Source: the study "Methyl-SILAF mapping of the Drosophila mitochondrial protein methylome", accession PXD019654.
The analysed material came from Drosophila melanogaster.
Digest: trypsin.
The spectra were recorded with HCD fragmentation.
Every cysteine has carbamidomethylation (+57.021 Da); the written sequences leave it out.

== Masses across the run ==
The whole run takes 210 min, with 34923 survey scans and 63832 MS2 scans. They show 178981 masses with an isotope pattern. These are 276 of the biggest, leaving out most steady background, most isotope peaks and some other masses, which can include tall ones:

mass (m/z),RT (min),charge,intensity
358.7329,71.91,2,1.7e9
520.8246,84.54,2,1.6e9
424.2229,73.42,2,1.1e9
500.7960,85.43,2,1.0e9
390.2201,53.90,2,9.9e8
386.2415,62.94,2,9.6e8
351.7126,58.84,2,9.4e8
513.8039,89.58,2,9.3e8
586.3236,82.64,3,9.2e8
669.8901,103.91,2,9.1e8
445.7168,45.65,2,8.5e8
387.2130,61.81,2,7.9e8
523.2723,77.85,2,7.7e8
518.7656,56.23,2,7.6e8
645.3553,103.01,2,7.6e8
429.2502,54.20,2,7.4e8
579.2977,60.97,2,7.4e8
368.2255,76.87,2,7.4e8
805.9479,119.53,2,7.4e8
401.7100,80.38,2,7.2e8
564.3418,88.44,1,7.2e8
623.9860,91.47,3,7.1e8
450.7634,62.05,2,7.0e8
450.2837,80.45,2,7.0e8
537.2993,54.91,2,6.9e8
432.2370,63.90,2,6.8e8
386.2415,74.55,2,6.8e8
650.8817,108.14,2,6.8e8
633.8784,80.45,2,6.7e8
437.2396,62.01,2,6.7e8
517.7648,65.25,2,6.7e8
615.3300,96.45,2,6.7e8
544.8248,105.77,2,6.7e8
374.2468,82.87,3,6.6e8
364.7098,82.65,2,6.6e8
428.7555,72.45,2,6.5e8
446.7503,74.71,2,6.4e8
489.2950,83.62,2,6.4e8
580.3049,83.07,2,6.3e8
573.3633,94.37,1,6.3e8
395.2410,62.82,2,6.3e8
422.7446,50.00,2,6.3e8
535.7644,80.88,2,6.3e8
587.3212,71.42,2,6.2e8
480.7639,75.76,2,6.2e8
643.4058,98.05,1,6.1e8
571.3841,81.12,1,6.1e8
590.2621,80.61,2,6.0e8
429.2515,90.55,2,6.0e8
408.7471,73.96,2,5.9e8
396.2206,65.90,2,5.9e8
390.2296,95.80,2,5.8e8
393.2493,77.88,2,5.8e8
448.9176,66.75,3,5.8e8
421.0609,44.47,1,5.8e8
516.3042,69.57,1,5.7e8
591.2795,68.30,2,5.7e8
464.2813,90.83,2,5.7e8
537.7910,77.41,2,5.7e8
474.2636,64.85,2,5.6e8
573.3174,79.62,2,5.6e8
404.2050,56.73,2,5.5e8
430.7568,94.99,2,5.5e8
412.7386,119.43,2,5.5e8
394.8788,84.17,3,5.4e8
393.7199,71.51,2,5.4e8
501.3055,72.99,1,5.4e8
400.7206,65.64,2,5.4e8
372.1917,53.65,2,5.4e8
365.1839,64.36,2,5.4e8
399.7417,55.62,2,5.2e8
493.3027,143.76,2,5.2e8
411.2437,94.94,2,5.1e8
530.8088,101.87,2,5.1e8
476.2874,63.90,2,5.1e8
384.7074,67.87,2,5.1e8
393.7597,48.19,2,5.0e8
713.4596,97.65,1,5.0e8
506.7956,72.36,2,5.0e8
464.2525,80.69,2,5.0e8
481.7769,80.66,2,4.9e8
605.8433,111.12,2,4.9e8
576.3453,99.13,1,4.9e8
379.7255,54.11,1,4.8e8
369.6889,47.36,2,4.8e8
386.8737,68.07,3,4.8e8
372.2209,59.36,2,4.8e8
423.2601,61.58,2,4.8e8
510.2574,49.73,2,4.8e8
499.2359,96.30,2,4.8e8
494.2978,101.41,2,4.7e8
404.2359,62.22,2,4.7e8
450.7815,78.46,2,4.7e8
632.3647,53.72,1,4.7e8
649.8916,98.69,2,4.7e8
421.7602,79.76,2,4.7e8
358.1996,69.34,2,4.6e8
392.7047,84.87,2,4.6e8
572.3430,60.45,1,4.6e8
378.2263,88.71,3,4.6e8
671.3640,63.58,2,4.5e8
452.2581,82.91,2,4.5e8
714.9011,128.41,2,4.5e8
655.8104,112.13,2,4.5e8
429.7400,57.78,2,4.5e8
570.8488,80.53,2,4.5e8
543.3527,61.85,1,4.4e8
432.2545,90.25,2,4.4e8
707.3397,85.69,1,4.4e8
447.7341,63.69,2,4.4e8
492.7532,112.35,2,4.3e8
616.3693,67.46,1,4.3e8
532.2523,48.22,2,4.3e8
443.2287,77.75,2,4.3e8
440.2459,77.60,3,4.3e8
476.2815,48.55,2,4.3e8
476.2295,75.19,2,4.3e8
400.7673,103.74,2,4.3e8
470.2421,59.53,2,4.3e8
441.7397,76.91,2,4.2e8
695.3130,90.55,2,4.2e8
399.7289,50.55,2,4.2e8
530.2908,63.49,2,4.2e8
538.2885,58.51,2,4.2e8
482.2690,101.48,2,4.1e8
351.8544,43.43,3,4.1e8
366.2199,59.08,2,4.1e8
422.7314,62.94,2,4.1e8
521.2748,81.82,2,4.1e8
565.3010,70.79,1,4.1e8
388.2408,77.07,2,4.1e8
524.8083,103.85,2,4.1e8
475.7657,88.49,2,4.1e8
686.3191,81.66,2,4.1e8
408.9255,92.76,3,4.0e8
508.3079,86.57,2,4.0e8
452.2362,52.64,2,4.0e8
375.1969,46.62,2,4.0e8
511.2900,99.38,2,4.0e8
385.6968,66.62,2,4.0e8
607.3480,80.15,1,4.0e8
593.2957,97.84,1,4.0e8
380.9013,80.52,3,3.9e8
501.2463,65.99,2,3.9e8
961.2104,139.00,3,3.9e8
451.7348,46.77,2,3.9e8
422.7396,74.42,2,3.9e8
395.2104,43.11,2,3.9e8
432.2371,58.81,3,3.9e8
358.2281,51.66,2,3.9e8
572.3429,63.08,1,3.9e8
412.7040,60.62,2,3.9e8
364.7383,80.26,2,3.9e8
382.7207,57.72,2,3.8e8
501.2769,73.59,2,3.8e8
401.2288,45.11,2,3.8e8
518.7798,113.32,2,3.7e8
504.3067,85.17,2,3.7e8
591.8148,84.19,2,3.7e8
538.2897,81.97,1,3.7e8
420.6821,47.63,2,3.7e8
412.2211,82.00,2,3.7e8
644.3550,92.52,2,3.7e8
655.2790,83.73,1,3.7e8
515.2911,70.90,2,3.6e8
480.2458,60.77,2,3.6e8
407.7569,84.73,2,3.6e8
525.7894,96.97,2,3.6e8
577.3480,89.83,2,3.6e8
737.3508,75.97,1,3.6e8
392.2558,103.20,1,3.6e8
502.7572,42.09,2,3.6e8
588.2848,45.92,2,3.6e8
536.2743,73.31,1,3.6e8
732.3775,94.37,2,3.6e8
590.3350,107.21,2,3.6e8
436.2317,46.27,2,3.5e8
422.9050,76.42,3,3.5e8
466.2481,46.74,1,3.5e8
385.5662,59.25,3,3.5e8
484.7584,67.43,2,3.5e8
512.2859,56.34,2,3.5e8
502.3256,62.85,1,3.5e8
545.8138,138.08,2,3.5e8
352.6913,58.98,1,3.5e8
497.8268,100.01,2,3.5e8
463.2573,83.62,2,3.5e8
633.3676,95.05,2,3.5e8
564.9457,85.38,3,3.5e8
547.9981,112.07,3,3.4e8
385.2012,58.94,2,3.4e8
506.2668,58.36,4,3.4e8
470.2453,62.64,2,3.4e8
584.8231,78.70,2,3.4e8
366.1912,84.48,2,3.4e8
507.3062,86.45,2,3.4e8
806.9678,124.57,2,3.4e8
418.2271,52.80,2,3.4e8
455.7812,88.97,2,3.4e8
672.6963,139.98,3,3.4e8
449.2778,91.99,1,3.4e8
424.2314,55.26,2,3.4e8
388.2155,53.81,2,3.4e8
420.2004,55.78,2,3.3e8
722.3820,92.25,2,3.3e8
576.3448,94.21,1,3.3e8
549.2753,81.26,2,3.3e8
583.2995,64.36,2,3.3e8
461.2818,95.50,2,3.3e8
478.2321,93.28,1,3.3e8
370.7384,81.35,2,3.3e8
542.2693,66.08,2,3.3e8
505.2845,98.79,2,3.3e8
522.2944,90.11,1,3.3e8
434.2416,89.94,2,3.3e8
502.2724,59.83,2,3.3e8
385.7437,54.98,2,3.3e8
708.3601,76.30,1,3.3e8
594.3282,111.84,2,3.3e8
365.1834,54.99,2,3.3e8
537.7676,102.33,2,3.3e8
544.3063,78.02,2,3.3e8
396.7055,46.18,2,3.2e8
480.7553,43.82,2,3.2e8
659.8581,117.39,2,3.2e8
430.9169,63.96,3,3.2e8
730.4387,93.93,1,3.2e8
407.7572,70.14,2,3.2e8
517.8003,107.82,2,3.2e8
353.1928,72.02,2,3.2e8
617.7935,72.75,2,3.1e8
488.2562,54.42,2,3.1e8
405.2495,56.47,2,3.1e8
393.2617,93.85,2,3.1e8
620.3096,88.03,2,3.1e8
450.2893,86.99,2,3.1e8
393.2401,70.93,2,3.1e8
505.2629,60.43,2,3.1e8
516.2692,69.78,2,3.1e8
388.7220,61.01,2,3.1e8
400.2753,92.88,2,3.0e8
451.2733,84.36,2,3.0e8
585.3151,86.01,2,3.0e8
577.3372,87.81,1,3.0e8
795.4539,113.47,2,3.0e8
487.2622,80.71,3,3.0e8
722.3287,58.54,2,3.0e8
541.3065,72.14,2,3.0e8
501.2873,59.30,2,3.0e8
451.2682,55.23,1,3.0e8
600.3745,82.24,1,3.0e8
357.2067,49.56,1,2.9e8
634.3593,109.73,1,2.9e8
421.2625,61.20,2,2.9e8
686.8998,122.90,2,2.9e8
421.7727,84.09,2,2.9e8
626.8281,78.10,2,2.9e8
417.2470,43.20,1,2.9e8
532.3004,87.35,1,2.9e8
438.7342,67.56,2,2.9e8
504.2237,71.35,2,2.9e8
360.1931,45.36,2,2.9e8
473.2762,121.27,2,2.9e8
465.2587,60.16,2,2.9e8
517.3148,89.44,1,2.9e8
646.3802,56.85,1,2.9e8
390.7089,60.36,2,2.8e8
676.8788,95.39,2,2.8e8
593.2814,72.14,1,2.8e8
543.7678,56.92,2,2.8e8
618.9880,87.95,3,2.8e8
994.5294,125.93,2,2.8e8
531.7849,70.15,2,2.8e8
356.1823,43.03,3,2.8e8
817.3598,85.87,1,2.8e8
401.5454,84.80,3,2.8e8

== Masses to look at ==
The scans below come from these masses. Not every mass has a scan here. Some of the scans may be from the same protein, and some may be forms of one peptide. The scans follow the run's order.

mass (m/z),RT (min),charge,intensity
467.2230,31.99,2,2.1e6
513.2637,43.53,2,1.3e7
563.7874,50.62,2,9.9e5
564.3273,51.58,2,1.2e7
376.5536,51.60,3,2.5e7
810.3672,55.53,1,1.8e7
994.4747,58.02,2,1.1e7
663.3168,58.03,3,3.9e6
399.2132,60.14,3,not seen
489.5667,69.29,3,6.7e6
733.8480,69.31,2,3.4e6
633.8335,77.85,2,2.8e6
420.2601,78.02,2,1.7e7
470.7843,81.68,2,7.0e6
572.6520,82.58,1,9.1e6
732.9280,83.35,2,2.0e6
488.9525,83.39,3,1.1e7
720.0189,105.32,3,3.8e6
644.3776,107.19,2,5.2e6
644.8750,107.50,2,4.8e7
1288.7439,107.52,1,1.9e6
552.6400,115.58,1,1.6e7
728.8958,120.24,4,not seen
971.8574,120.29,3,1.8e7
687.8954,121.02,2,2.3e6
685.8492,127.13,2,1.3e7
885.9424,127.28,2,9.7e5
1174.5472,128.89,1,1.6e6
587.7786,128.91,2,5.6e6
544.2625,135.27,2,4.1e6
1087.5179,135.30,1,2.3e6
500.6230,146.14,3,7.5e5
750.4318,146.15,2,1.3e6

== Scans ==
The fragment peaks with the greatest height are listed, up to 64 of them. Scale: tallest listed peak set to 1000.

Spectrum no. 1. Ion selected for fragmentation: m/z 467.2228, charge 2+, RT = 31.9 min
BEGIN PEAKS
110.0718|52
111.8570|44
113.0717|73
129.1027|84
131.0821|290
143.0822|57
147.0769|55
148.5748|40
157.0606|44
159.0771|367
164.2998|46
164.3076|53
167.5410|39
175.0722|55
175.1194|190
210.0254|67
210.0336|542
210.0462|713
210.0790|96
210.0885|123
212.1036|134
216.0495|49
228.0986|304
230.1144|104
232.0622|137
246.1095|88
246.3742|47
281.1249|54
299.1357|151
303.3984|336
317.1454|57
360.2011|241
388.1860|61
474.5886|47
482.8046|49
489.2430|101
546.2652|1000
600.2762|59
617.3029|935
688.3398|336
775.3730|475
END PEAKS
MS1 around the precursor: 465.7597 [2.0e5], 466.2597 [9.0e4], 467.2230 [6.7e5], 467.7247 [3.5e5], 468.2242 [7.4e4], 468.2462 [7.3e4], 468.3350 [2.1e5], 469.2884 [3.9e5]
Suggested sequence: ASSAAGEGQR (prob. 99%)
Source protein: Aminomethyltransferase (Gcst, Q5BII9)
Fragment matches:
y1 175.1194
y3 360.2011
y4 489.2430
y5 546.2652
y6 617.3029
y7 688.3398
y8 775.3730
b2 159.0771
b3 246.1095
b4 317.1454
b5 388.1860
y6-NH3 600.2762
b3-H2O 228.0986
b4-H2O 299.1357
a2 131.0821
AA internal 143.0822
SS-CO internal 147.0769
SS-H2O internal 157.0606
SS internal 175.0722
SAA-H2O internal 212.1036
SAA internal 230.1144

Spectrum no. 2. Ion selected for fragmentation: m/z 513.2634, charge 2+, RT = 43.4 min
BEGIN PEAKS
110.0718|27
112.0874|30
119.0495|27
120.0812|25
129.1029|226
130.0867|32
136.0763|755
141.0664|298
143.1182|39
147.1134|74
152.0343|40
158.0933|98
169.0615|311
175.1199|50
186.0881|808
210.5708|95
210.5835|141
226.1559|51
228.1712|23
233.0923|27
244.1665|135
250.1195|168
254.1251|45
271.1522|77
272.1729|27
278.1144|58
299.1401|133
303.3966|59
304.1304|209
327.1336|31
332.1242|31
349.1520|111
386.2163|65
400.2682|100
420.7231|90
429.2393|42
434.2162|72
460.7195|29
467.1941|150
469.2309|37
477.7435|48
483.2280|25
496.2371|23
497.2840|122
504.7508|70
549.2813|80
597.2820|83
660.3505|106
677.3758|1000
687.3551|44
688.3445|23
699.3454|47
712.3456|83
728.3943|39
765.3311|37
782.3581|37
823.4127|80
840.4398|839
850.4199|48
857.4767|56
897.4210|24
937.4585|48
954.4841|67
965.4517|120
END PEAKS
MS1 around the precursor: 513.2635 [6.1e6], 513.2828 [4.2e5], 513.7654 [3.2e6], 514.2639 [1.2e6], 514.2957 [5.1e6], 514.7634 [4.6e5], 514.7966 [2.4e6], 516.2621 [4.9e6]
Suggested sequence: ANYYNRPK (prob. 99%)
Source protein: Aminomethyltransferase (Gcst, Q5BII9)
Fragment matches:
y1 147.1134
y2 244.1665
y3 400.2682
y5 677.3758
y6 840.4398
y6(2+) 420.7231
y7 954.4841
y7(2+) 477.7435
b2 186.0881
b3 349.1520
b6 782.3581
y1-H2O 129.1029
y1-NH3 130.0867
y2-H2O 226.1559
y4-NH3 497.2840
y5-NH3 660.3505
y6-NH3 823.4127
y7-NH3 937.4585
y7-NH3(2+) 469.2309
b2-NH3 169.0615
b3-NH3 332.1242
b6-NH3 765.3311
a2 158.0933
prec-NH3(2+) 504.7508
NY-CO internal 250.1195
NR internal 271.1522
NY internal 278.1144
YY-CO internal 299.1401
YY internal 327.1336
YNR internal 434.2162
YYNR internal 597.2820
immonium R-NH3 112.0874
immonium Y 136.0763

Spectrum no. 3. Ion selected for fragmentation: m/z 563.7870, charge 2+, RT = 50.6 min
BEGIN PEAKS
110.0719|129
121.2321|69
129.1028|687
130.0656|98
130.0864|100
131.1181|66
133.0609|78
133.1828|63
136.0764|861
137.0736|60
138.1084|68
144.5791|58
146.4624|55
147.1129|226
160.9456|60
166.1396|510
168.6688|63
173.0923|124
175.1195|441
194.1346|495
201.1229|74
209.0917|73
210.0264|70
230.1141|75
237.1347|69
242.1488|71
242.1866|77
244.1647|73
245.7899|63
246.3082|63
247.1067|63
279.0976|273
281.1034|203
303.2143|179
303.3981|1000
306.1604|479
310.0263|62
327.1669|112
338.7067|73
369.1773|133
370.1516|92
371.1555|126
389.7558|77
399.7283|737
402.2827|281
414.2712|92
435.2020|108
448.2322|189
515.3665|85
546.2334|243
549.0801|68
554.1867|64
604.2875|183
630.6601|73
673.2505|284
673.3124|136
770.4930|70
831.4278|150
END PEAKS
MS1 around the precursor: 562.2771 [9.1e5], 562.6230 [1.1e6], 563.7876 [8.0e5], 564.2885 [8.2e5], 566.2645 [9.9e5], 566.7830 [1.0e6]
Suggested sequence: unassigned

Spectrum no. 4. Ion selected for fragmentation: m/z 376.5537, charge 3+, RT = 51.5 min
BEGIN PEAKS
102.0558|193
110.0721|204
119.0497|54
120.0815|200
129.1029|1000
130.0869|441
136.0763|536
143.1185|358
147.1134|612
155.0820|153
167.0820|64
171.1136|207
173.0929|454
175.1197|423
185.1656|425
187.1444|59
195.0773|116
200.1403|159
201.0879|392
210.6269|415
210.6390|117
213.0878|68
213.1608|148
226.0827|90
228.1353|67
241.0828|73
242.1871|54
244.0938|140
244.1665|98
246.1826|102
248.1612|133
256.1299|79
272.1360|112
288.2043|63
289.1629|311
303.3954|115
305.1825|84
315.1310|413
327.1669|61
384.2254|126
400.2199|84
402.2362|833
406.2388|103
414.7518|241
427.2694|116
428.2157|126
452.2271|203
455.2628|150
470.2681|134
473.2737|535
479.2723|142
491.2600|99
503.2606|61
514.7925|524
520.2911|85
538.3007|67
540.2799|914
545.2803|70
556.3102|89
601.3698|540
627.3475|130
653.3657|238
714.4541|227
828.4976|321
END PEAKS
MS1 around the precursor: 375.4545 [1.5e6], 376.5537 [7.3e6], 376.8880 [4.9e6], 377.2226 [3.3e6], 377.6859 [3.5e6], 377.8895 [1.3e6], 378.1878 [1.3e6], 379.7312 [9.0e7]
Suggested sequence: VAENLKAPGTK (prob. 99%)
Source protein: Aminomethyltransferase (Gcst, Q5BII9)
Fragment matches:
y1 147.1134
y2 248.1612
y3 305.1825
y4 402.2362
y5 473.2737
y6 601.3698
y7 714.4541
y8 828.4976
y8(2+) 414.7518
y9(2+) 479.2723
y10(2+) 514.7925
b2 171.1136
y1-H2O 129.1029
y1-NH3 130.0869
y4-H2O 384.2254
y5-H2O 455.2628
y5-H2O(2+) 228.1353
y8-NH3(2+) 406.2388
y9-H2O(2+) 470.2681
a2 143.1185
PGT internal 256.1299
AEN internal 315.1310
APGT internal 327.1669
NLKA internal 427.2694
AENL internal 428.2157
immonium E 102.0558

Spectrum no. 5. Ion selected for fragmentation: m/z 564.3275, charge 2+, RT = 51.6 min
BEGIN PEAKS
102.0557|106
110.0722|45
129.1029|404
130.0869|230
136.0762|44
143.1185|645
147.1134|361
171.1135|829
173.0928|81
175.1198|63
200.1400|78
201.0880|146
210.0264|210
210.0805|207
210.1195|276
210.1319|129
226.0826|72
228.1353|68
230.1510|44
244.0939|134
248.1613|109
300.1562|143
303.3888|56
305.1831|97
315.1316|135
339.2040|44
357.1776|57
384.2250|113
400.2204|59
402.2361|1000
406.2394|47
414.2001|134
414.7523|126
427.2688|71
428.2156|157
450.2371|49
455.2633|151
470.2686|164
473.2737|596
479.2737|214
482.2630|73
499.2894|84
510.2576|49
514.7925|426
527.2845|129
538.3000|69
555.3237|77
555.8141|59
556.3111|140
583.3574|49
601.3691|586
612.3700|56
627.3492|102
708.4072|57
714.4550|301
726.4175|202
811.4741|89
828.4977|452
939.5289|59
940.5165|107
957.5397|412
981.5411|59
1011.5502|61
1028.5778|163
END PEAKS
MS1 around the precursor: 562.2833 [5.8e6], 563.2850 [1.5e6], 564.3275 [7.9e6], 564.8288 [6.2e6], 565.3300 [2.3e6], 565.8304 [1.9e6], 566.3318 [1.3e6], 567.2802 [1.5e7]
Same neutral mass as scan 4, at another charge and at about the same time. Shared peaks include scan 4's y4, y5, y6, y7, y8, y8(2+), y9(2+) and y10(2+).
Suggested sequence: VAENLKAPGTK (prob. 99%)
Source protein: Aminomethyltransferase (Gcst, Q5BII9)
Fragment matches:
y1 147.1134
y2 248.1613
y3 305.1831
y4 402.2361
y5 473.2737
y6 601.3691
y7 714.4550
y8 828.4977
y8(2+) 414.7523
y9 957.5397
y9(2+) 479.2737
y10 1028.5778
y10(2+) 514.7925
b2 171.1135
b3 300.1562
b4 414.2001
b5 527.2845
b7 726.4175
b10 981.5411
y1-H2O 129.1029
y1-NH3 130.0869
y2-H2O 230.1510
y4-H2O 384.2250
y5-H2O 455.2633
y5-H2O(2+) 228.1353
y6-H2O 583.3574
y8-NH3 811.4741
y8-NH3(2+) 406.2394
y9-H2O 939.5289
y9-NH3 940.5165
y9-H2O(2+) 470.2686
y10-NH3 1011.5502
b5-NH3 510.2576
b7-H2O 708.4072
a2 143.1185
a5 499.2894
prec-H2O(2+) 555.3237
prec-NH3(2+) 555.8141
AE-CO internal 173.0928
KA internal 200.1400
AE internal 201.0880
EN-H2O internal 226.0826
EN internal 244.0939
AEN internal 315.1316
ENL internal 357.1776
NLKA internal 427.2688
AENL internal 428.2156
immonium E 102.0557

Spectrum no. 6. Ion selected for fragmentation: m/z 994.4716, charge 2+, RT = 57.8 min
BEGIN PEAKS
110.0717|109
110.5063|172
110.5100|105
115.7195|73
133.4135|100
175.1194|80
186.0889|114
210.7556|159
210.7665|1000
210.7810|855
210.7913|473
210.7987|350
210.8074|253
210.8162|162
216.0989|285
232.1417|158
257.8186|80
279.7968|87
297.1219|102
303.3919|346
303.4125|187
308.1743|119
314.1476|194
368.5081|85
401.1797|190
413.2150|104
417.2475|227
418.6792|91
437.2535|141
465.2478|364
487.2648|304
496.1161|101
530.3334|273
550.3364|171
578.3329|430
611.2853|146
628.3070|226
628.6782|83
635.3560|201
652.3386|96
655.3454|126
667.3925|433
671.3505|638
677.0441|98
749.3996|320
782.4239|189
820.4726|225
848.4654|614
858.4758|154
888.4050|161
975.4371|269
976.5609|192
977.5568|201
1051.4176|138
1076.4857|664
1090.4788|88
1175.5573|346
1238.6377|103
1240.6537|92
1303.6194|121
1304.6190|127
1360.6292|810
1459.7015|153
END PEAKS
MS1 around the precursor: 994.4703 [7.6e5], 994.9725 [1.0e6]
Suggested sequence: SQGQQVGQVTSGCPSPSAGR (prob. 99%)
Source protein: Aminomethyltransferase (Gcst, Q5BII9)
Fragment matches:
y1 175.1194
y2 232.1417
y5 487.2648
y7 671.3505
y9 888.4050
y10 975.4371
y11 1076.4857
y12 1175.5573
y13 1303.6194
y14 1360.6292
y15 1459.7015
b2 216.0989
b4 401.1797
b6 628.3070
b6-NH3 611.2853
QGQ internal 314.1476
GQQV internal 413.2150
y13 iso1 1304.6190

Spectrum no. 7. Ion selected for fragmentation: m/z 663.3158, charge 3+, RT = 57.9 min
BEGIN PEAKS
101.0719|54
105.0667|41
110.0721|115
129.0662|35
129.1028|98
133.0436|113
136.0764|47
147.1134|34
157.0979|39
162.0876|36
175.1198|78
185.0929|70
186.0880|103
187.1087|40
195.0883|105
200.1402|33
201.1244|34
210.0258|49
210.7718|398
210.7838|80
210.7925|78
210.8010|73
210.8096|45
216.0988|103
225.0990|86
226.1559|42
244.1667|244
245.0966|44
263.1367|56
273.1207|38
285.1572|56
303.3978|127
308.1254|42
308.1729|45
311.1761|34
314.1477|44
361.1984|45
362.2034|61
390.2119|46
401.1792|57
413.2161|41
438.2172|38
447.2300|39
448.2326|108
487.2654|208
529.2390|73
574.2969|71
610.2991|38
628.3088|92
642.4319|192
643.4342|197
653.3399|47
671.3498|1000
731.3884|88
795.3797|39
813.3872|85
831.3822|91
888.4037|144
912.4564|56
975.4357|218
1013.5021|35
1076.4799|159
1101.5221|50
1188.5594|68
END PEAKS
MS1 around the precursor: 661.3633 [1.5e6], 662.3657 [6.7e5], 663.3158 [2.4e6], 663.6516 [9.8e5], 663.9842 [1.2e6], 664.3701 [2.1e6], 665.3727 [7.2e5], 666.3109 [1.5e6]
Same neutral mass as scan 6, in a different charge state and at about the same time. Recurring here: that scan's b4, b6, y1, y5, y7, y9, y10 and y11.
Suggested sequence: SQGQQVGQVTSGCPSPSAGR (prob. 99%)
Source protein: Aminomethyltransferase (Gcst, Q5BII9)
Fragment matches:
y1 175.1198
y4 390.2119
y5 487.2654
y6 574.2969
y7 671.3498
y8 831.3822
y9 888.4037
y10 975.4357
y11 1076.4799
b2 216.0988
b3 273.1207
b4 401.1792
b5 529.2390
b6 628.3088
b8 813.3872
b9 912.4564
b10 1013.5021
y7-H2O 653.3399
b6-H2O 610.2991
b8-H2O 795.3797
AG internal 129.0662
VG-CO internal 129.1028
VG internal 157.0979
PS internal 185.0929
QG internal 186.0880
VT internal 201.1244
QVG internal 285.1572
QGQ internal 314.1477
GQQV internal 413.2161
immonium Q 101.0719
immonium C(cam) 133.0436

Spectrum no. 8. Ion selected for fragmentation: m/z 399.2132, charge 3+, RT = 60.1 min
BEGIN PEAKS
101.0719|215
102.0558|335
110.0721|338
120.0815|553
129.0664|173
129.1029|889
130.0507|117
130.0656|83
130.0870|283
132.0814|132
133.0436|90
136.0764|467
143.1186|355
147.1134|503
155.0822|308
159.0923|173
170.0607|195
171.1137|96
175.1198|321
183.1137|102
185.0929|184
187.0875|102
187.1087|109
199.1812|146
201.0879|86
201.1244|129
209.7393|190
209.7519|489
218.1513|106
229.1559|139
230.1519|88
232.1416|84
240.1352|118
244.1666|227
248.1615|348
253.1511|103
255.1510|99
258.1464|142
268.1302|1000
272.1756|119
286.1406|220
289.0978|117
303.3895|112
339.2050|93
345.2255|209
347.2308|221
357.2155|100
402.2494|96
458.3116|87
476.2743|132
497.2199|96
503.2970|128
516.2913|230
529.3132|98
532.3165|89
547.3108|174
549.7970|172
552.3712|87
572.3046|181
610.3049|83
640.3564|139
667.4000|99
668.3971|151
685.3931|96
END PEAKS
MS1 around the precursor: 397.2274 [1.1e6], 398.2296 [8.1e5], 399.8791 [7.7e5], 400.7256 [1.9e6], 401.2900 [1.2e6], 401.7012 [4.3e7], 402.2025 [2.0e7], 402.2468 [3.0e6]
Suggested sequence: DKLYEAEVTK (prob. 99%)
Source protein: Aminomethyltransferase (Gcst, Q5BII9)
Fragment matches:
y1 147.1134
y2 248.1615
y3 347.2308
y4 476.2743
y5 547.3108
b3 357.2155
y1-H2O 129.1029
y1-NH3 130.0870
y2-H2O 230.1519
b3-H2O 339.2050
immonium E 102.0558
immonium Y 136.0764

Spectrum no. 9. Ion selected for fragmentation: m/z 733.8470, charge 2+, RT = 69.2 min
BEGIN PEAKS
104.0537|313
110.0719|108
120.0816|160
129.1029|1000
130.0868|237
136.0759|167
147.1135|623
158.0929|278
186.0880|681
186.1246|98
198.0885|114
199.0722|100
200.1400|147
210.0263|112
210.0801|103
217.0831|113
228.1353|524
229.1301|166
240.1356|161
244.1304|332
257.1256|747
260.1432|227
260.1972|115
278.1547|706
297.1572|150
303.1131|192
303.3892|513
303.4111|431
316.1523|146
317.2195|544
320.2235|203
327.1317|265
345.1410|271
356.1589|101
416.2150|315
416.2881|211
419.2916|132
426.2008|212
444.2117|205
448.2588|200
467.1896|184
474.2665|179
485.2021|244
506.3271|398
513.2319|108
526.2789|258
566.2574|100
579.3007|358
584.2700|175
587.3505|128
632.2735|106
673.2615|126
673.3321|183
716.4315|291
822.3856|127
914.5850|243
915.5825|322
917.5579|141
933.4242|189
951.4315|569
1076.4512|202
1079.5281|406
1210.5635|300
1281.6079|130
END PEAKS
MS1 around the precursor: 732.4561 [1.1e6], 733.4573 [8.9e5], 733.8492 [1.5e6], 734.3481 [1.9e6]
Suggested sequence: NAAMKEQDMGIMK (prob. 99%)
Source protein: Aminomethyltransferase (Gcst, Q5BII9)
Fragment matches:
y1 147.1135
y2 278.1547
y4 448.2588
y5 579.3007
y7 822.3856
y8 951.4315
y9 1079.5281
y10 1210.5635
y11 1281.6079
b2 186.0880
b3 257.1256
b10 1076.4512
y1-H2O 129.1029
y1-NH3 130.0868
y2-H2O 260.1432
y8-H2O 933.4242
a2 158.0929
a3 229.1301
immonium M 104.0537

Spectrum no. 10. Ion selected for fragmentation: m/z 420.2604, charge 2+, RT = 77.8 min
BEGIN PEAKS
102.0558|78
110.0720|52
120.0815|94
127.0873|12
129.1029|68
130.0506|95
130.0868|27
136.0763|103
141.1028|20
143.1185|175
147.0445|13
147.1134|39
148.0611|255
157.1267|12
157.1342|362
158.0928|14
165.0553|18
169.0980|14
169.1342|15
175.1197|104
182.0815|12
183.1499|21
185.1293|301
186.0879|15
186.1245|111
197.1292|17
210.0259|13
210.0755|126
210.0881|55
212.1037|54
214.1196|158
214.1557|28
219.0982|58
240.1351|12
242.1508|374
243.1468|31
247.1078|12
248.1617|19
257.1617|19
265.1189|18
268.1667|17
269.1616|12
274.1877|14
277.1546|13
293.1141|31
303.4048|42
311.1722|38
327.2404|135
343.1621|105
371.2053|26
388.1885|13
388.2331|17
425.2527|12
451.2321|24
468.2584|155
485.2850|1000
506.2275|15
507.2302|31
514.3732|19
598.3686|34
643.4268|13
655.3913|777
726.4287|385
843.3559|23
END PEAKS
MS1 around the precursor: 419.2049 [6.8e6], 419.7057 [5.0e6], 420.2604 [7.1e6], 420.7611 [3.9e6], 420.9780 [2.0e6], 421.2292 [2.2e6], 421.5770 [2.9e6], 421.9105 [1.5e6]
Suggested sequence: LAGIPNVR (prob. 99%)
Source protein: Aminomethyltransferase (Gcst, Q5BII9)
Fragment matches:
y1 175.1197
y2 274.1877
y3 388.2331
y4 485.2850
y4(2+) 243.1468
y5 598.3686
y6 655.3913
y7 726.4287
b2 185.1293
b3 242.1508
y1-NH3 158.0928
y2-NH3 257.1617
y3-NH3 371.2053
y4-NH3 468.2584
a2 157.1342
a3 214.1557
NV-CO internal 186.1245
PN internal 212.1037
NV internal 214.1196
GIP internal 268.1667
PNV internal 311.1722

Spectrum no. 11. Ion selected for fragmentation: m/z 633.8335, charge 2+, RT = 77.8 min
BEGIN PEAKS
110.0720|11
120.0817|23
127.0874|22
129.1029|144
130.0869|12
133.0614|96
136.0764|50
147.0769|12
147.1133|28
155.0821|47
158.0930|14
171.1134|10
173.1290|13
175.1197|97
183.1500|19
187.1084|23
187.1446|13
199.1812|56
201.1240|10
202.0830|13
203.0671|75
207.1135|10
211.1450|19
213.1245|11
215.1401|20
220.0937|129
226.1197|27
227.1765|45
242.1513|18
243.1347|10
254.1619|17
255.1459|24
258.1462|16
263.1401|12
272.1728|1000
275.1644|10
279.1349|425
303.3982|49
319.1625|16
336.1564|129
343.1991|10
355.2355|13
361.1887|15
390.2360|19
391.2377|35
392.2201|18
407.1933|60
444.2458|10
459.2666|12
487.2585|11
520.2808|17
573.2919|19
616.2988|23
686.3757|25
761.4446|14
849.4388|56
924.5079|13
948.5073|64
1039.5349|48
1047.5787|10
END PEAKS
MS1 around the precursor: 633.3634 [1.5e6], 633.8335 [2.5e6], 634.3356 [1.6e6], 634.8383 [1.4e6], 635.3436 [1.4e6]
Suggested sequence: VSEKELYVVSN (prob. 99%)
Source protein: Aminomethyltransferase (Gcst, Q5BII9)
Fragment matches:
y1 133.0614
y2 220.0937
y3 319.1625
b2 187.1084
b4 444.2458
b5 573.2919
b6 686.3757
b7 849.4388
b8 948.5073
b9 1047.5787
y2-H2O 202.0830
y2-NH3 203.0671
immonium Y 136.0764

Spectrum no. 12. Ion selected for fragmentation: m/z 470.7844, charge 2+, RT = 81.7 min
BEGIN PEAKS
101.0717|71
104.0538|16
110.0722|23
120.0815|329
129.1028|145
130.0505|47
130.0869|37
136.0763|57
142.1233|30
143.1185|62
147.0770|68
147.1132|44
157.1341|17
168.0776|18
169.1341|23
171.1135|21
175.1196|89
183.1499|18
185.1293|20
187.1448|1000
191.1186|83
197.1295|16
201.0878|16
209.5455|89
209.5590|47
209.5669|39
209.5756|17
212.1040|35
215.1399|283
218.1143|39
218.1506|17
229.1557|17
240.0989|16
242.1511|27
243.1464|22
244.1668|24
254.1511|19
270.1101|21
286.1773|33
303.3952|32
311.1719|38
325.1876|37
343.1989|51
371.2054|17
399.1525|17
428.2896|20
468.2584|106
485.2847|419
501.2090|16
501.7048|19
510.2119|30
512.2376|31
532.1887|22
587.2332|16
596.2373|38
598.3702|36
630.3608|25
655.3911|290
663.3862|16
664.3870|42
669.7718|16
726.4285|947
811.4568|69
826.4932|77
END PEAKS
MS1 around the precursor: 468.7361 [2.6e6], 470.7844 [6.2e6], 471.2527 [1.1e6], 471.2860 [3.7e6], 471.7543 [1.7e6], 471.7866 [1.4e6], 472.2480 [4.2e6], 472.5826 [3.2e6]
Against scan 10, this peptide measures about 101.05 Da heavier. The peaks in common include scan 10's y1, y4, y4(2+), y5, y6 and y7. Shifted by that mass: that scan's b2 to 286.1773 (b3 here), b3 to 343.1989 (b4 here).
Suggested sequence: TLAGIPNVR (prob. 99%)
Source protein: Aminomethyltransferase (Gcst, Q5BII9)
Fragment matches:
y1 175.1196
y4 485.2847
y4(2+) 243.1464
y5 598.3702
y6 655.3911
y7 726.4285
b2 215.1399
b3 286.1773
b4 343.1989
y3-NH3 371.2054
y4-NH3 468.2584
b2-H2O 197.1295
b4-H2O 325.1876
a2 187.1448
GI-CO internal 143.1185
LA-CO internal 157.1341
GI internal 171.1135
LA internal 185.1293
PN internal 212.1040
LAG internal 242.1511
PNV internal 311.1719

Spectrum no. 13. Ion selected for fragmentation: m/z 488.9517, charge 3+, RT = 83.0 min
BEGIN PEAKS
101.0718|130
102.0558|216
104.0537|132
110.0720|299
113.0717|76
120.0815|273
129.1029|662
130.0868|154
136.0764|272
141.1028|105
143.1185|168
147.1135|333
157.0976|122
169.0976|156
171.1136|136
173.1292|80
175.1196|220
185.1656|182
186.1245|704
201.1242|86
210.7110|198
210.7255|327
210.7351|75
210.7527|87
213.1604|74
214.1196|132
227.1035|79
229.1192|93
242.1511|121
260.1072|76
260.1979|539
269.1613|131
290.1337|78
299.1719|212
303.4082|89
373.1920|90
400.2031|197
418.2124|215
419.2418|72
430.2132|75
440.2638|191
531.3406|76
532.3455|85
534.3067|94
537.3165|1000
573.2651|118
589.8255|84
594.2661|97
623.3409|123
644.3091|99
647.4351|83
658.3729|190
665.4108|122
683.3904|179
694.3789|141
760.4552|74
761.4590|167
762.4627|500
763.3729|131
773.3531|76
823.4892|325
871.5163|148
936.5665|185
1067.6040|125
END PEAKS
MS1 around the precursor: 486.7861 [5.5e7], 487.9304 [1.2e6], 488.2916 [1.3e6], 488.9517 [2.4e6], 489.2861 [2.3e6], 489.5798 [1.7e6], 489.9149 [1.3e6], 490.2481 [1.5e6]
Suggested sequence: VGLQMLGTKPPPAR (prob. 99%)
Source protein: Aminomethyltransferase (Gcst, Q5BII9)
Fragment matches:
y1 175.1196
y4 440.2638
y5 537.3165
y5(2+) 269.1613
y6 665.4108
y8 823.4892
y9 936.5665
y10 1067.6040
y10(2+) 534.3067
y13(2+) 683.3904
b2 157.0976
y11-NH3(2+) 589.8255
a2 129.1029
GLQ internal 299.1719
LQM internal 373.1920
GLQM internal 430.2132
immonium Q 101.0718
immonium M 104.0537

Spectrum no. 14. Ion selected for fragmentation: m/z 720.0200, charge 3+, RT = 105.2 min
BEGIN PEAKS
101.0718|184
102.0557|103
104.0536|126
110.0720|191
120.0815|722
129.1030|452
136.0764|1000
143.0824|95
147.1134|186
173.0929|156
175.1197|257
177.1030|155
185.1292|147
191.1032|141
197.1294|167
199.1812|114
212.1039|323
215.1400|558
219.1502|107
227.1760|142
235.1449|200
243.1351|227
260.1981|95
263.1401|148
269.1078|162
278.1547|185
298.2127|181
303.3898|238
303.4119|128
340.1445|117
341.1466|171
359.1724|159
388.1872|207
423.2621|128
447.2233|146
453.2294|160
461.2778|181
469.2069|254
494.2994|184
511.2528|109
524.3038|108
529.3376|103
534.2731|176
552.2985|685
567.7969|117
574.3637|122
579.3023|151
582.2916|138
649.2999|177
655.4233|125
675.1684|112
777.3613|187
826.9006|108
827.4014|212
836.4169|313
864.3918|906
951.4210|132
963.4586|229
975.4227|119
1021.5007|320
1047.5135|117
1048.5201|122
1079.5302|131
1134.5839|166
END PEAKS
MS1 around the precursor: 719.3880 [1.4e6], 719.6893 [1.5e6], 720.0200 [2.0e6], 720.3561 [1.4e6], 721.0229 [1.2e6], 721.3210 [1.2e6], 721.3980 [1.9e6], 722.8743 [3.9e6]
Suggested sequence: ELYVVSNAAMKEQDMGIMK at M+1 (prob. 90%)
Source protein: Aminomethyltransferase (Gcst, Q5BII9)
Fragment matches:
y1 147.1134
y2 278.1547
y5 579.3023
y9 1079.5302
y14(2+) 777.3613
y15(2+) 826.9006
b2 243.1351
y1-H2O 129.1030
b3-H2O 388.1872
a1 102.0557
a2 215.1400
immonium Q 101.0718
immonium M 104.0536
immonium Y 136.0764
y15(2+) iso1 827.4014
Looks chimeric with: YKSQSEIPNFVSQDVMER (3+, m/z 719.68): y1 175.1197, y4 534.2731, y5 649.2999, b7 836.4169, y7 864.3918, y8 963.4586, b9 1047.5135

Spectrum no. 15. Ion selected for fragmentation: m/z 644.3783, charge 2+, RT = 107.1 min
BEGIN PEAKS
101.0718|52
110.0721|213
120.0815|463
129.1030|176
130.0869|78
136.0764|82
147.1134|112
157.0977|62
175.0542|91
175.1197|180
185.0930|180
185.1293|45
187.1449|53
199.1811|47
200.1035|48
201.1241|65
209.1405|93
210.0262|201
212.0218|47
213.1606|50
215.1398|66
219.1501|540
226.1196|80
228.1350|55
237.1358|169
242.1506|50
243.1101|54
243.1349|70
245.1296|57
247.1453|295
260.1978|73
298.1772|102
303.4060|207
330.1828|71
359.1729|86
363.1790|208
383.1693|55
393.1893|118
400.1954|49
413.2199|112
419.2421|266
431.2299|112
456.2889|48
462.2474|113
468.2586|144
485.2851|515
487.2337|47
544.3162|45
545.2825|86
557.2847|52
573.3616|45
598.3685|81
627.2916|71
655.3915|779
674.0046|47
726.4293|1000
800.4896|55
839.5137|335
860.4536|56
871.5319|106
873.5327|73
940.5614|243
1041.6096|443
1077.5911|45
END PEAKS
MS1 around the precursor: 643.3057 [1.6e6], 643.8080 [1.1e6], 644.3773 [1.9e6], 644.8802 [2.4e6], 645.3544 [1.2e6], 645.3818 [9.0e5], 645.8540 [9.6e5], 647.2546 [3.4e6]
Relative to scan 12, the neutral mass is about 347.19 Da heavier. The peaks in common include that scan's y1, y4, y5, y6 and y7.
Suggested sequence: FVTTLAGIPNVR (prob. 99%)
Source protein: Aminomethyltransferase (Gcst, Q5BII9)
Fragment matches:
y1 175.1197
y4 485.2851
y5 598.3685
y6 655.3915
y7 726.4293
y8 839.5137
y9 940.5614
y10 1041.6096
b2 247.1453
y4-NH3 468.2586
b3-H2O 330.1828
b4-H2O 431.2299
b5-H2O 544.3162
a2 219.1501
LA internal 185.1293
TL-CO internal 187.1449
VT internal 201.1241
TL internal 215.1398
LAG internal 242.1506
immonium F 120.0815

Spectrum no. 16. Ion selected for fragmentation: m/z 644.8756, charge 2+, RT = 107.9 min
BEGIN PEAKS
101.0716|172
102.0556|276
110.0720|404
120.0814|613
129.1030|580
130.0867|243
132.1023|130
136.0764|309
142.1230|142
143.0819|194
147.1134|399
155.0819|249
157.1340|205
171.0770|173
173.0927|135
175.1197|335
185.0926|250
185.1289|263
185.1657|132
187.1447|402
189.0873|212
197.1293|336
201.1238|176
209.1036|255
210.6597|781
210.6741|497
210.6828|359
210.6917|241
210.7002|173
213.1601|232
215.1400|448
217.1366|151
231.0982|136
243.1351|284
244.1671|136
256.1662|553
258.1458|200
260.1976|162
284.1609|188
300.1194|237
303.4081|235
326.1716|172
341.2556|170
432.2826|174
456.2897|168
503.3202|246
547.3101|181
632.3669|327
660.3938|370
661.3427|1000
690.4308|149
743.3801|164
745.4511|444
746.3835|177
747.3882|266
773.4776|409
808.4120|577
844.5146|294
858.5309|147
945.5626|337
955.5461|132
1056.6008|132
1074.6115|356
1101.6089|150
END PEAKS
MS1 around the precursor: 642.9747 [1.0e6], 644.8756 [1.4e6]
Suggested sequence: LTESLLESGVLK (prob. 99%)
Source protein: Aminomethyltransferase (Gcst, Q5BII9)
Fragment matches:
y1 147.1134
y2 260.1976
y5 503.3202
y6 632.3669
y7 745.4511
y8 858.5309
y9 945.5626
y10 1074.6115
b2 215.1400
y1-H2O 129.1030
y1-NH3 130.0867
y3-H2O 341.2556
y10-H2O 1056.6008
b2-H2O 197.1293
b3-H2O 326.1716
a2 187.1447
immonium E 102.0556
Looks chimeric with: TSEQALLDTIAK (2+, m/z 645.35): b2 189.0873, y4 432.2826, y5 547.3101, y6 660.3938, y7 773.4776, y8 844.5146

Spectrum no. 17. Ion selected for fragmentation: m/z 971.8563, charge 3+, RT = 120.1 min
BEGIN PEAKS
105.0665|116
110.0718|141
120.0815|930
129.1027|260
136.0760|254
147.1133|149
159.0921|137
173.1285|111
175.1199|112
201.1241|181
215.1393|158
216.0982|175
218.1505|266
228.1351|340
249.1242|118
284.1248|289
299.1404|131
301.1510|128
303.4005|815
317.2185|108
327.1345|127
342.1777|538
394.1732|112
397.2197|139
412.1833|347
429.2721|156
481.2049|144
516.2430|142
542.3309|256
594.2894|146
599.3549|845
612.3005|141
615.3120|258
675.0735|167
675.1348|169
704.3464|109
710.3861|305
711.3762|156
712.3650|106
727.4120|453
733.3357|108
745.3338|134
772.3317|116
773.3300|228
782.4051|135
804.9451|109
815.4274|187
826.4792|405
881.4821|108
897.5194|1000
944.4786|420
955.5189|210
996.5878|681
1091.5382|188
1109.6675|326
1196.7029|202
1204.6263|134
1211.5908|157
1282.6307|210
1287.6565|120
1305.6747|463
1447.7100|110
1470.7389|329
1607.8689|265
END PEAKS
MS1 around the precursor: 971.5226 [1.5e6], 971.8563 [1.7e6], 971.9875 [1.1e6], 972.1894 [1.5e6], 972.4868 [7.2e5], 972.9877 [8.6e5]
Suggested sequence: SQGKDVSIEFLTPADQSLVAVQGPQVAK at M+1 (prob. 99%)
Source protein: Aminomethyltransferase (Gcst, Q5BII9)
Fragment matches:
y1 147.1133
y2 218.1505
y3 317.2185
y5 542.3309
y6 599.3549
y7 727.4120
y8 826.4792
y9 897.5194
y10 996.5878
y11 1109.6675
y12 1196.7029
y16 1607.8689
b2 216.0982
b5 516.2430
b6 615.3120
b8 815.4274
b9 944.4786
b10 1091.5382
b11 1204.6263
b12 1305.6747
y1-H2O 129.1027
y2-NH3 201.1241
y7-NH3 710.3861
b12-H2O 1287.6565
LT internal 215.1393
VQ internal 228.1351
PAD internal 284.1248
GKD internal 301.1510
PADQ internal 412.1833
PADQSL internal 612.3005
immonium F 120.0815

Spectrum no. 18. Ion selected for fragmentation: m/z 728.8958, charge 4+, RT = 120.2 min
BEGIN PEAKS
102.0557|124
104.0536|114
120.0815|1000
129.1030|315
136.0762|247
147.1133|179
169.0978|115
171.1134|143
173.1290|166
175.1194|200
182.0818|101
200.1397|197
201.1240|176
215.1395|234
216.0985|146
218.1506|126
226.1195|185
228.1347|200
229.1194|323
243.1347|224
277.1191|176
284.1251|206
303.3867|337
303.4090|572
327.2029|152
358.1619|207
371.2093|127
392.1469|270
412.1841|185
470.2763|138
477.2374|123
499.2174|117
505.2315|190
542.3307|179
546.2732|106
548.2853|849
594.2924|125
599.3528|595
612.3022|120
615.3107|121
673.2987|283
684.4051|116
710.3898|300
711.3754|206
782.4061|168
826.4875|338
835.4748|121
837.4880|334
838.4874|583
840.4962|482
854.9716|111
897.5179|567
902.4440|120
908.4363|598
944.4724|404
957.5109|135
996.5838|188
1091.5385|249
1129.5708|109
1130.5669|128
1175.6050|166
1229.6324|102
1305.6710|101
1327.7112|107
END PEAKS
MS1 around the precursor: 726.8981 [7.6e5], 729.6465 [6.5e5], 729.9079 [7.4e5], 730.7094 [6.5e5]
Suggested sequence: SQGKDVSIEFLTPADQSLVAVQGPQVAK (prob. 99%)
Source protein: Aminomethyltransferase (Gcst, Q5BII9)
Fragment matches:
y1 147.1133
y2 218.1506
y5 542.3307
y6 599.3528
y8 826.4875
y9 897.5179
y10 996.5838
y17(2+) 854.9716
b2 216.0985
b6 615.3107
b9 944.4724
b10 1091.5385
b10(2+) 546.2732
b12 1305.6710
b17(2+) 902.4440
y1-H2O 129.1030
y2-H2O 200.1397
y2-NH3 201.1240
y7-NH3 710.3898
b5-NH3 499.2174
PAD internal 284.1251
PADQ internal 412.1841
SIEF internal 477.2374
PADQSL internal 612.3022
immonium E 102.0557
immonium F 120.0815

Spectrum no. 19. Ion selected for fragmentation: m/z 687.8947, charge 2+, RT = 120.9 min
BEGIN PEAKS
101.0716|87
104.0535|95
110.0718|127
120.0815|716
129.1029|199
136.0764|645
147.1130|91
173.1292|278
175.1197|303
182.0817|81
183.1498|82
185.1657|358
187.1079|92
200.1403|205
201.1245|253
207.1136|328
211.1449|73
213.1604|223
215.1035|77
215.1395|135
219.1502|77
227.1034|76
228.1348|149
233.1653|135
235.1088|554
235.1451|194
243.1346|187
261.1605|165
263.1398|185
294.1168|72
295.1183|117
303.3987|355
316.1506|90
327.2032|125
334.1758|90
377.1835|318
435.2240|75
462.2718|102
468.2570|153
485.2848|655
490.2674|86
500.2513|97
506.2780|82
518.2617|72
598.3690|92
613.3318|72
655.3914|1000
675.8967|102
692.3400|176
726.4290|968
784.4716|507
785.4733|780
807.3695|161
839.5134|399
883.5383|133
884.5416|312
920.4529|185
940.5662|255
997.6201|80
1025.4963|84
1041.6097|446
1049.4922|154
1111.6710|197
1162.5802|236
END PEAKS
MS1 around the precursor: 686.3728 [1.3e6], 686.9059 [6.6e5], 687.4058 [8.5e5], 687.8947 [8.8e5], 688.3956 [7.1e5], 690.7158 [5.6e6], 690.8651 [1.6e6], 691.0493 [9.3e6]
Compared with scan 15, this peptide measures about 87.03 Da heavier. Shared peaks include scan 15's y1, y4, y5, y6, y7, y8, y9 and y10. Moved by the same mass: scan 15's b2 to 334.1758 (b3 here).
Suggested sequence: SFVTTLAGIPNVR (prob. 99%)
Source protein: Aminomethyltransferase (Gcst, Q5BII9)
Fragment matches:
y1 175.1197
y4 485.2848
y5 598.3690
y6 655.3914
y7 726.4290
y8 839.5134
y9 940.5662
y10 1041.6097
b2 235.1088
b3 334.1758
b4 435.2240
y4-NH3 468.2570
y9-NH3(2+) 462.2718
b5-H2O 518.2617
a2 207.1136
VT-CO internal 173.1292
IP-CO internal 183.1498
VT internal 201.1245
IP internal 211.1449
TL internal 215.1395
immonium F 120.0815

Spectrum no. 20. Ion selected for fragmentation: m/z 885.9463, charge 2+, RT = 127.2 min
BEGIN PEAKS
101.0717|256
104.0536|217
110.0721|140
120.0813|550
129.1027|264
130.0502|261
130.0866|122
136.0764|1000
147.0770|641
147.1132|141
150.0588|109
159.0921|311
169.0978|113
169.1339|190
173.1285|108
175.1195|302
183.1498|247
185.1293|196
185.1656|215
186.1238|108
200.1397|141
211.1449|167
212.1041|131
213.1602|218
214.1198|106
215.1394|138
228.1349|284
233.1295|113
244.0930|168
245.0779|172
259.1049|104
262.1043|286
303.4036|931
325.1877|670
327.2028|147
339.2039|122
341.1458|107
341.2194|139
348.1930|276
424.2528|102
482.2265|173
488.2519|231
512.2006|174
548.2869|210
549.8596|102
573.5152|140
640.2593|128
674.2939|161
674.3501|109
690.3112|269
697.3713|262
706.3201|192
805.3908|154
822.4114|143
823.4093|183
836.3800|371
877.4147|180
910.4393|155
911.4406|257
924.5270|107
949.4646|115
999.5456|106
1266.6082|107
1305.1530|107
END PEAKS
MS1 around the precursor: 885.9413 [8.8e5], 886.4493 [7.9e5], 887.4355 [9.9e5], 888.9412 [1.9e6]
Suggested sequence: IVNFGGYALPVQYSDQ (prob. 99%)
Source protein: Aminomethyltransferase (Gcst, Q5BII9)
Fragment matches:
y1 147.0770
y2 262.1043
y4 512.2006
y5 640.2593
y7 836.3800
y8 949.4646
b2 213.1602
b3 327.2028
b8 822.4114
y1-NH3 130.0502
y2-H2O 244.0930
y2-NH3 245.0779
b8-NH3 805.3908
a2 185.1656
PVQ internal 325.1877
YAL internal 348.1930
PVQY internal 488.2519
PVQYSD internal 690.3112
immonium Q 101.0717
immonium F 120.0813
immonium Y 136.0764

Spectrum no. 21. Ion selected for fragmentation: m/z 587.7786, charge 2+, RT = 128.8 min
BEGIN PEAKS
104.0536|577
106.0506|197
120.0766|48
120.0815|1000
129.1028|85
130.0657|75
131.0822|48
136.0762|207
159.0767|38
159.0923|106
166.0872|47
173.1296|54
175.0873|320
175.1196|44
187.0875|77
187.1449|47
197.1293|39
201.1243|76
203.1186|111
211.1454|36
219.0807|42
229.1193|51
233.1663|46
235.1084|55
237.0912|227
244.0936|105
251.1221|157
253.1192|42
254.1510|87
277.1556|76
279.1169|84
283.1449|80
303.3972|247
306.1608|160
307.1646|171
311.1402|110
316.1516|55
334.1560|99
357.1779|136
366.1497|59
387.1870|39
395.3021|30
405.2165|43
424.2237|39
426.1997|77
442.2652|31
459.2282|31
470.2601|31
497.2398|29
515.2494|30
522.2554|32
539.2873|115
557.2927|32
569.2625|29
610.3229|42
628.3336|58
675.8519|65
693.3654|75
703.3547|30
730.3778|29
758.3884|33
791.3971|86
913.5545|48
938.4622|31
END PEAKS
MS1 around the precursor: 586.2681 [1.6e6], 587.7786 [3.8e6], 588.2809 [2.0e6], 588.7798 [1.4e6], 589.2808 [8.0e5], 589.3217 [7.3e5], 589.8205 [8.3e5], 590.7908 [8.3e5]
Suggested sequence: ASLDQLYFMS (prob. 99%)
Source protein: Aminomethyltransferase (Gcst, Q5BII9)
Fragment matches:
y1 106.0506
y2 237.0912
b2 159.0767
b4 387.1870
b5 515.2494
b6 628.3336
b7 791.3971
b8 938.4622
y2-H2O 219.0807
y3-H2O 366.1497
b3-H2O 254.1510
b5-H2O 497.2398
b6-H2O 610.3229
a2 131.0822
SL-CO internal 173.1296
SL internal 201.1243
LD internal 229.1193
DQ internal 244.0936
FM-CO internal 251.1221
LY internal 277.1556
FM internal 279.1169
YF-CO internal 283.1449
YF internal 311.1402
SLD internal 316.1516
LDQ internal 357.1779
QLY internal 405.2165
LYF internal 424.2237
LDQL internal 470.2601
immonium M 104.0536
immonium F 120.0815
immonium Y 136.0762

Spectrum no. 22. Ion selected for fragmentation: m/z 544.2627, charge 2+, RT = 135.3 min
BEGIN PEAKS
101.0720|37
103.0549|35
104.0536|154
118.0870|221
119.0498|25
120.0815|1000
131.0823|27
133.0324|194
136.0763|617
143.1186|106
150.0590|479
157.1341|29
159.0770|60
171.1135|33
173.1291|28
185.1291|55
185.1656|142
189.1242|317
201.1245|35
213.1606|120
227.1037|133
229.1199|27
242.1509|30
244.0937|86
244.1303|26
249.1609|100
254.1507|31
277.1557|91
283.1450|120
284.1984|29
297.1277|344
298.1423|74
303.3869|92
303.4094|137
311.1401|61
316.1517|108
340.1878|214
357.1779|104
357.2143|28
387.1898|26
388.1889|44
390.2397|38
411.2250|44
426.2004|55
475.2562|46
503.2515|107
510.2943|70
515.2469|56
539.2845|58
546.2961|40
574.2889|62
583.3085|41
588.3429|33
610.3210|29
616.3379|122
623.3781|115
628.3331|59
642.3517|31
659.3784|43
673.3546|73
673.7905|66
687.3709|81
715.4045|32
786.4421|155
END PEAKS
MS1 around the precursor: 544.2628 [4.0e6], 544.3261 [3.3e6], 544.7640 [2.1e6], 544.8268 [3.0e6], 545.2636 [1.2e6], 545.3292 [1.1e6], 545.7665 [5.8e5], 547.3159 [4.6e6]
Against scan 21, this peptide measures about 87.03 Da lighter. The peaks in common include that scan's b2, b4, b5 and b6. Moved by the same mass: that scan's y2 to 150.0590 (y1 here).
Suggested sequence: ASLDQLYFM (prob. 99%)
Source protein: Aminomethyltransferase (Gcst, Q5BII9)
Fragment matches:
y1 150.0590
y2 297.1277
b2 159.0770
b4 387.1898
b5 515.2469
b6 628.3331
b3-H2O 254.1507
b6-H2O 610.3210
a2 131.0823
SL-CO internal 173.1291
SL internal 201.1245
LD internal 229.1199
QL internal 242.1509
DQ internal 244.0937
LY-CO internal 249.1609
LY internal 277.1557
YF-CO internal 283.1450
SLD-H2O internal 298.1423
YF internal 311.1401
SLD internal 316.1517
LDQ internal 357.1779
immonium Q 101.0720
immonium M 104.0536
immonium F 120.0815
immonium Y 136.0763

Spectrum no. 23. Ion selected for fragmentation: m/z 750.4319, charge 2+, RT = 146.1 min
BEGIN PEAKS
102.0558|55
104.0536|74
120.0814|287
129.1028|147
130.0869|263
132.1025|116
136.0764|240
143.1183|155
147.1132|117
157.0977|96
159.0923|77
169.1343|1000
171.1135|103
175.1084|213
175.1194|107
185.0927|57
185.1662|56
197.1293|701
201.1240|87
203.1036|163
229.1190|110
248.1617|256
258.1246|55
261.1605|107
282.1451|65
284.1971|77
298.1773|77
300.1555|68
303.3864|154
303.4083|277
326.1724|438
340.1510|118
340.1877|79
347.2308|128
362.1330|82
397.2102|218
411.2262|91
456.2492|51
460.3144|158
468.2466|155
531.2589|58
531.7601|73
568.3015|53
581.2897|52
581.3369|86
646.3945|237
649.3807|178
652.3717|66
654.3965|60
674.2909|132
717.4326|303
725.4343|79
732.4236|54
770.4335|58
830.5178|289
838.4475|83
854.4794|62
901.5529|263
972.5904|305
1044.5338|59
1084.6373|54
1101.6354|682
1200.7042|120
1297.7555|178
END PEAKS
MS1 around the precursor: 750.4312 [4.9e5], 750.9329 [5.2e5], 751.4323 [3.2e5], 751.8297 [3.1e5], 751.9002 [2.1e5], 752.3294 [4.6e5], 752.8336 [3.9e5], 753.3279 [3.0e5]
Suggested sequence: TTPVEAALAWLVTK (prob. 99%)
Source protein: Aminomethyltransferase (Gcst, Q5BII9)
Fragment matches:
y1 147.1132
y2 248.1617
y3 347.2308
y4 460.3144
y5 646.3945
y6 717.4326
y7 830.5178
y8 901.5529
y9 972.5904
y10 1101.6354
y11 1200.7042
y12 1297.7555
y12(2+) 649.3807
b2 203.1036
b3 300.1555
y1-H2O 129.1028
y1-NH3 130.0869
b2-H2O 185.0927
b3-H2O 282.1451
b6-H2O 581.2897
a2 175.1084
TPV internal 298.1773
PVE internal 326.1724
PVEA internal 397.2102
PVEAA internal 468.2466
immonium E 102.0558
immonium W 159.0923

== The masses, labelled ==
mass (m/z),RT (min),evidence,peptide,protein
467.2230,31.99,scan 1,ASSAAGEGQR,Gcst
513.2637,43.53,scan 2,ANYYNRPK,Gcst
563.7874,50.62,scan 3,unknown,-
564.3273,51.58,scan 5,VAENLKAPGTK,Gcst
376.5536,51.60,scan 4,VAENLKAPGTK,Gcst
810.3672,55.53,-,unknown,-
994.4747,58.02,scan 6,SQGQQVGQVTSGCPSPSAGR,Gcst
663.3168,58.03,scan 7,SQGQQVGQVTSGCPSPSAGR,Gcst
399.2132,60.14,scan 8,DKLYEAEVTK,Gcst
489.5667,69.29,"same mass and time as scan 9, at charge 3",NAAMKEQDMGIMK,Gcst
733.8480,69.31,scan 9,NAAMKEQDMGIMK,Gcst
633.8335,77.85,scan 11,VSEKELYVVSN,Gcst
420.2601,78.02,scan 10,LAGIPNVR,Gcst
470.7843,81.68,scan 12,TLAGIPNVR,Gcst
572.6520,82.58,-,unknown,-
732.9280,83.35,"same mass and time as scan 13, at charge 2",VGLQMLGTKPPPAR,Gcst
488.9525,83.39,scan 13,VGLQMLGTKPPPAR,Gcst
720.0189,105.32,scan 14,ELYVVSNAAMKEQDMGIMK at M+1,Gcst
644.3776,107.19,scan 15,FVTTLAGIPNVR,Gcst
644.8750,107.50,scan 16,LTESLLESGVLK,Gcst
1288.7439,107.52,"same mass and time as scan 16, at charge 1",LTESLLESGVLK,Gcst
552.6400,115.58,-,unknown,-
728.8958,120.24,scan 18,SQGKDVSIEFLTPADQSLVAVQGPQVAK,Gcst
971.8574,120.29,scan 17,SQGKDVSIEFLTPADQSLVAVQGPQVAK at M+1,Gcst
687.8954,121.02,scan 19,SFVTTLAGIPNVR,Gcst
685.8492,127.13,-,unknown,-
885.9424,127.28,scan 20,IVNFGGYALPVQYSDQ,Gcst
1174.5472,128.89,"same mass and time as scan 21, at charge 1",ASLDQLYFMS,Gcst
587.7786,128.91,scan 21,ASLDQLYFMS,Gcst
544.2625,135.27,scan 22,ASLDQLYFM,Gcst
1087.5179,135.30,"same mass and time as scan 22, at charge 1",ASLDQLYFM,Gcst
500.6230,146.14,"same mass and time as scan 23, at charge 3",TTPVEAALAWLVTK,Gcst
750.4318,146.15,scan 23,TTPVEAALAWLVTK,Gcst

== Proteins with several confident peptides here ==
- Scans 1, 2, 4, 5, 6, 7, 8, 9, 10, 11, 12, 13, 14, 15, 16, 17, 18, 19, 20, 21, 22 and 23: 19 peptides of Aminomethyltransferase (Gcst, Q5BII9). These scans cover residues 22-31, 45-60, 132-154, 162-189, 199-221, 245-256, 283-296, 323-336, 343-362, 369-379, 386-395 and 401-408 of its 409 residues.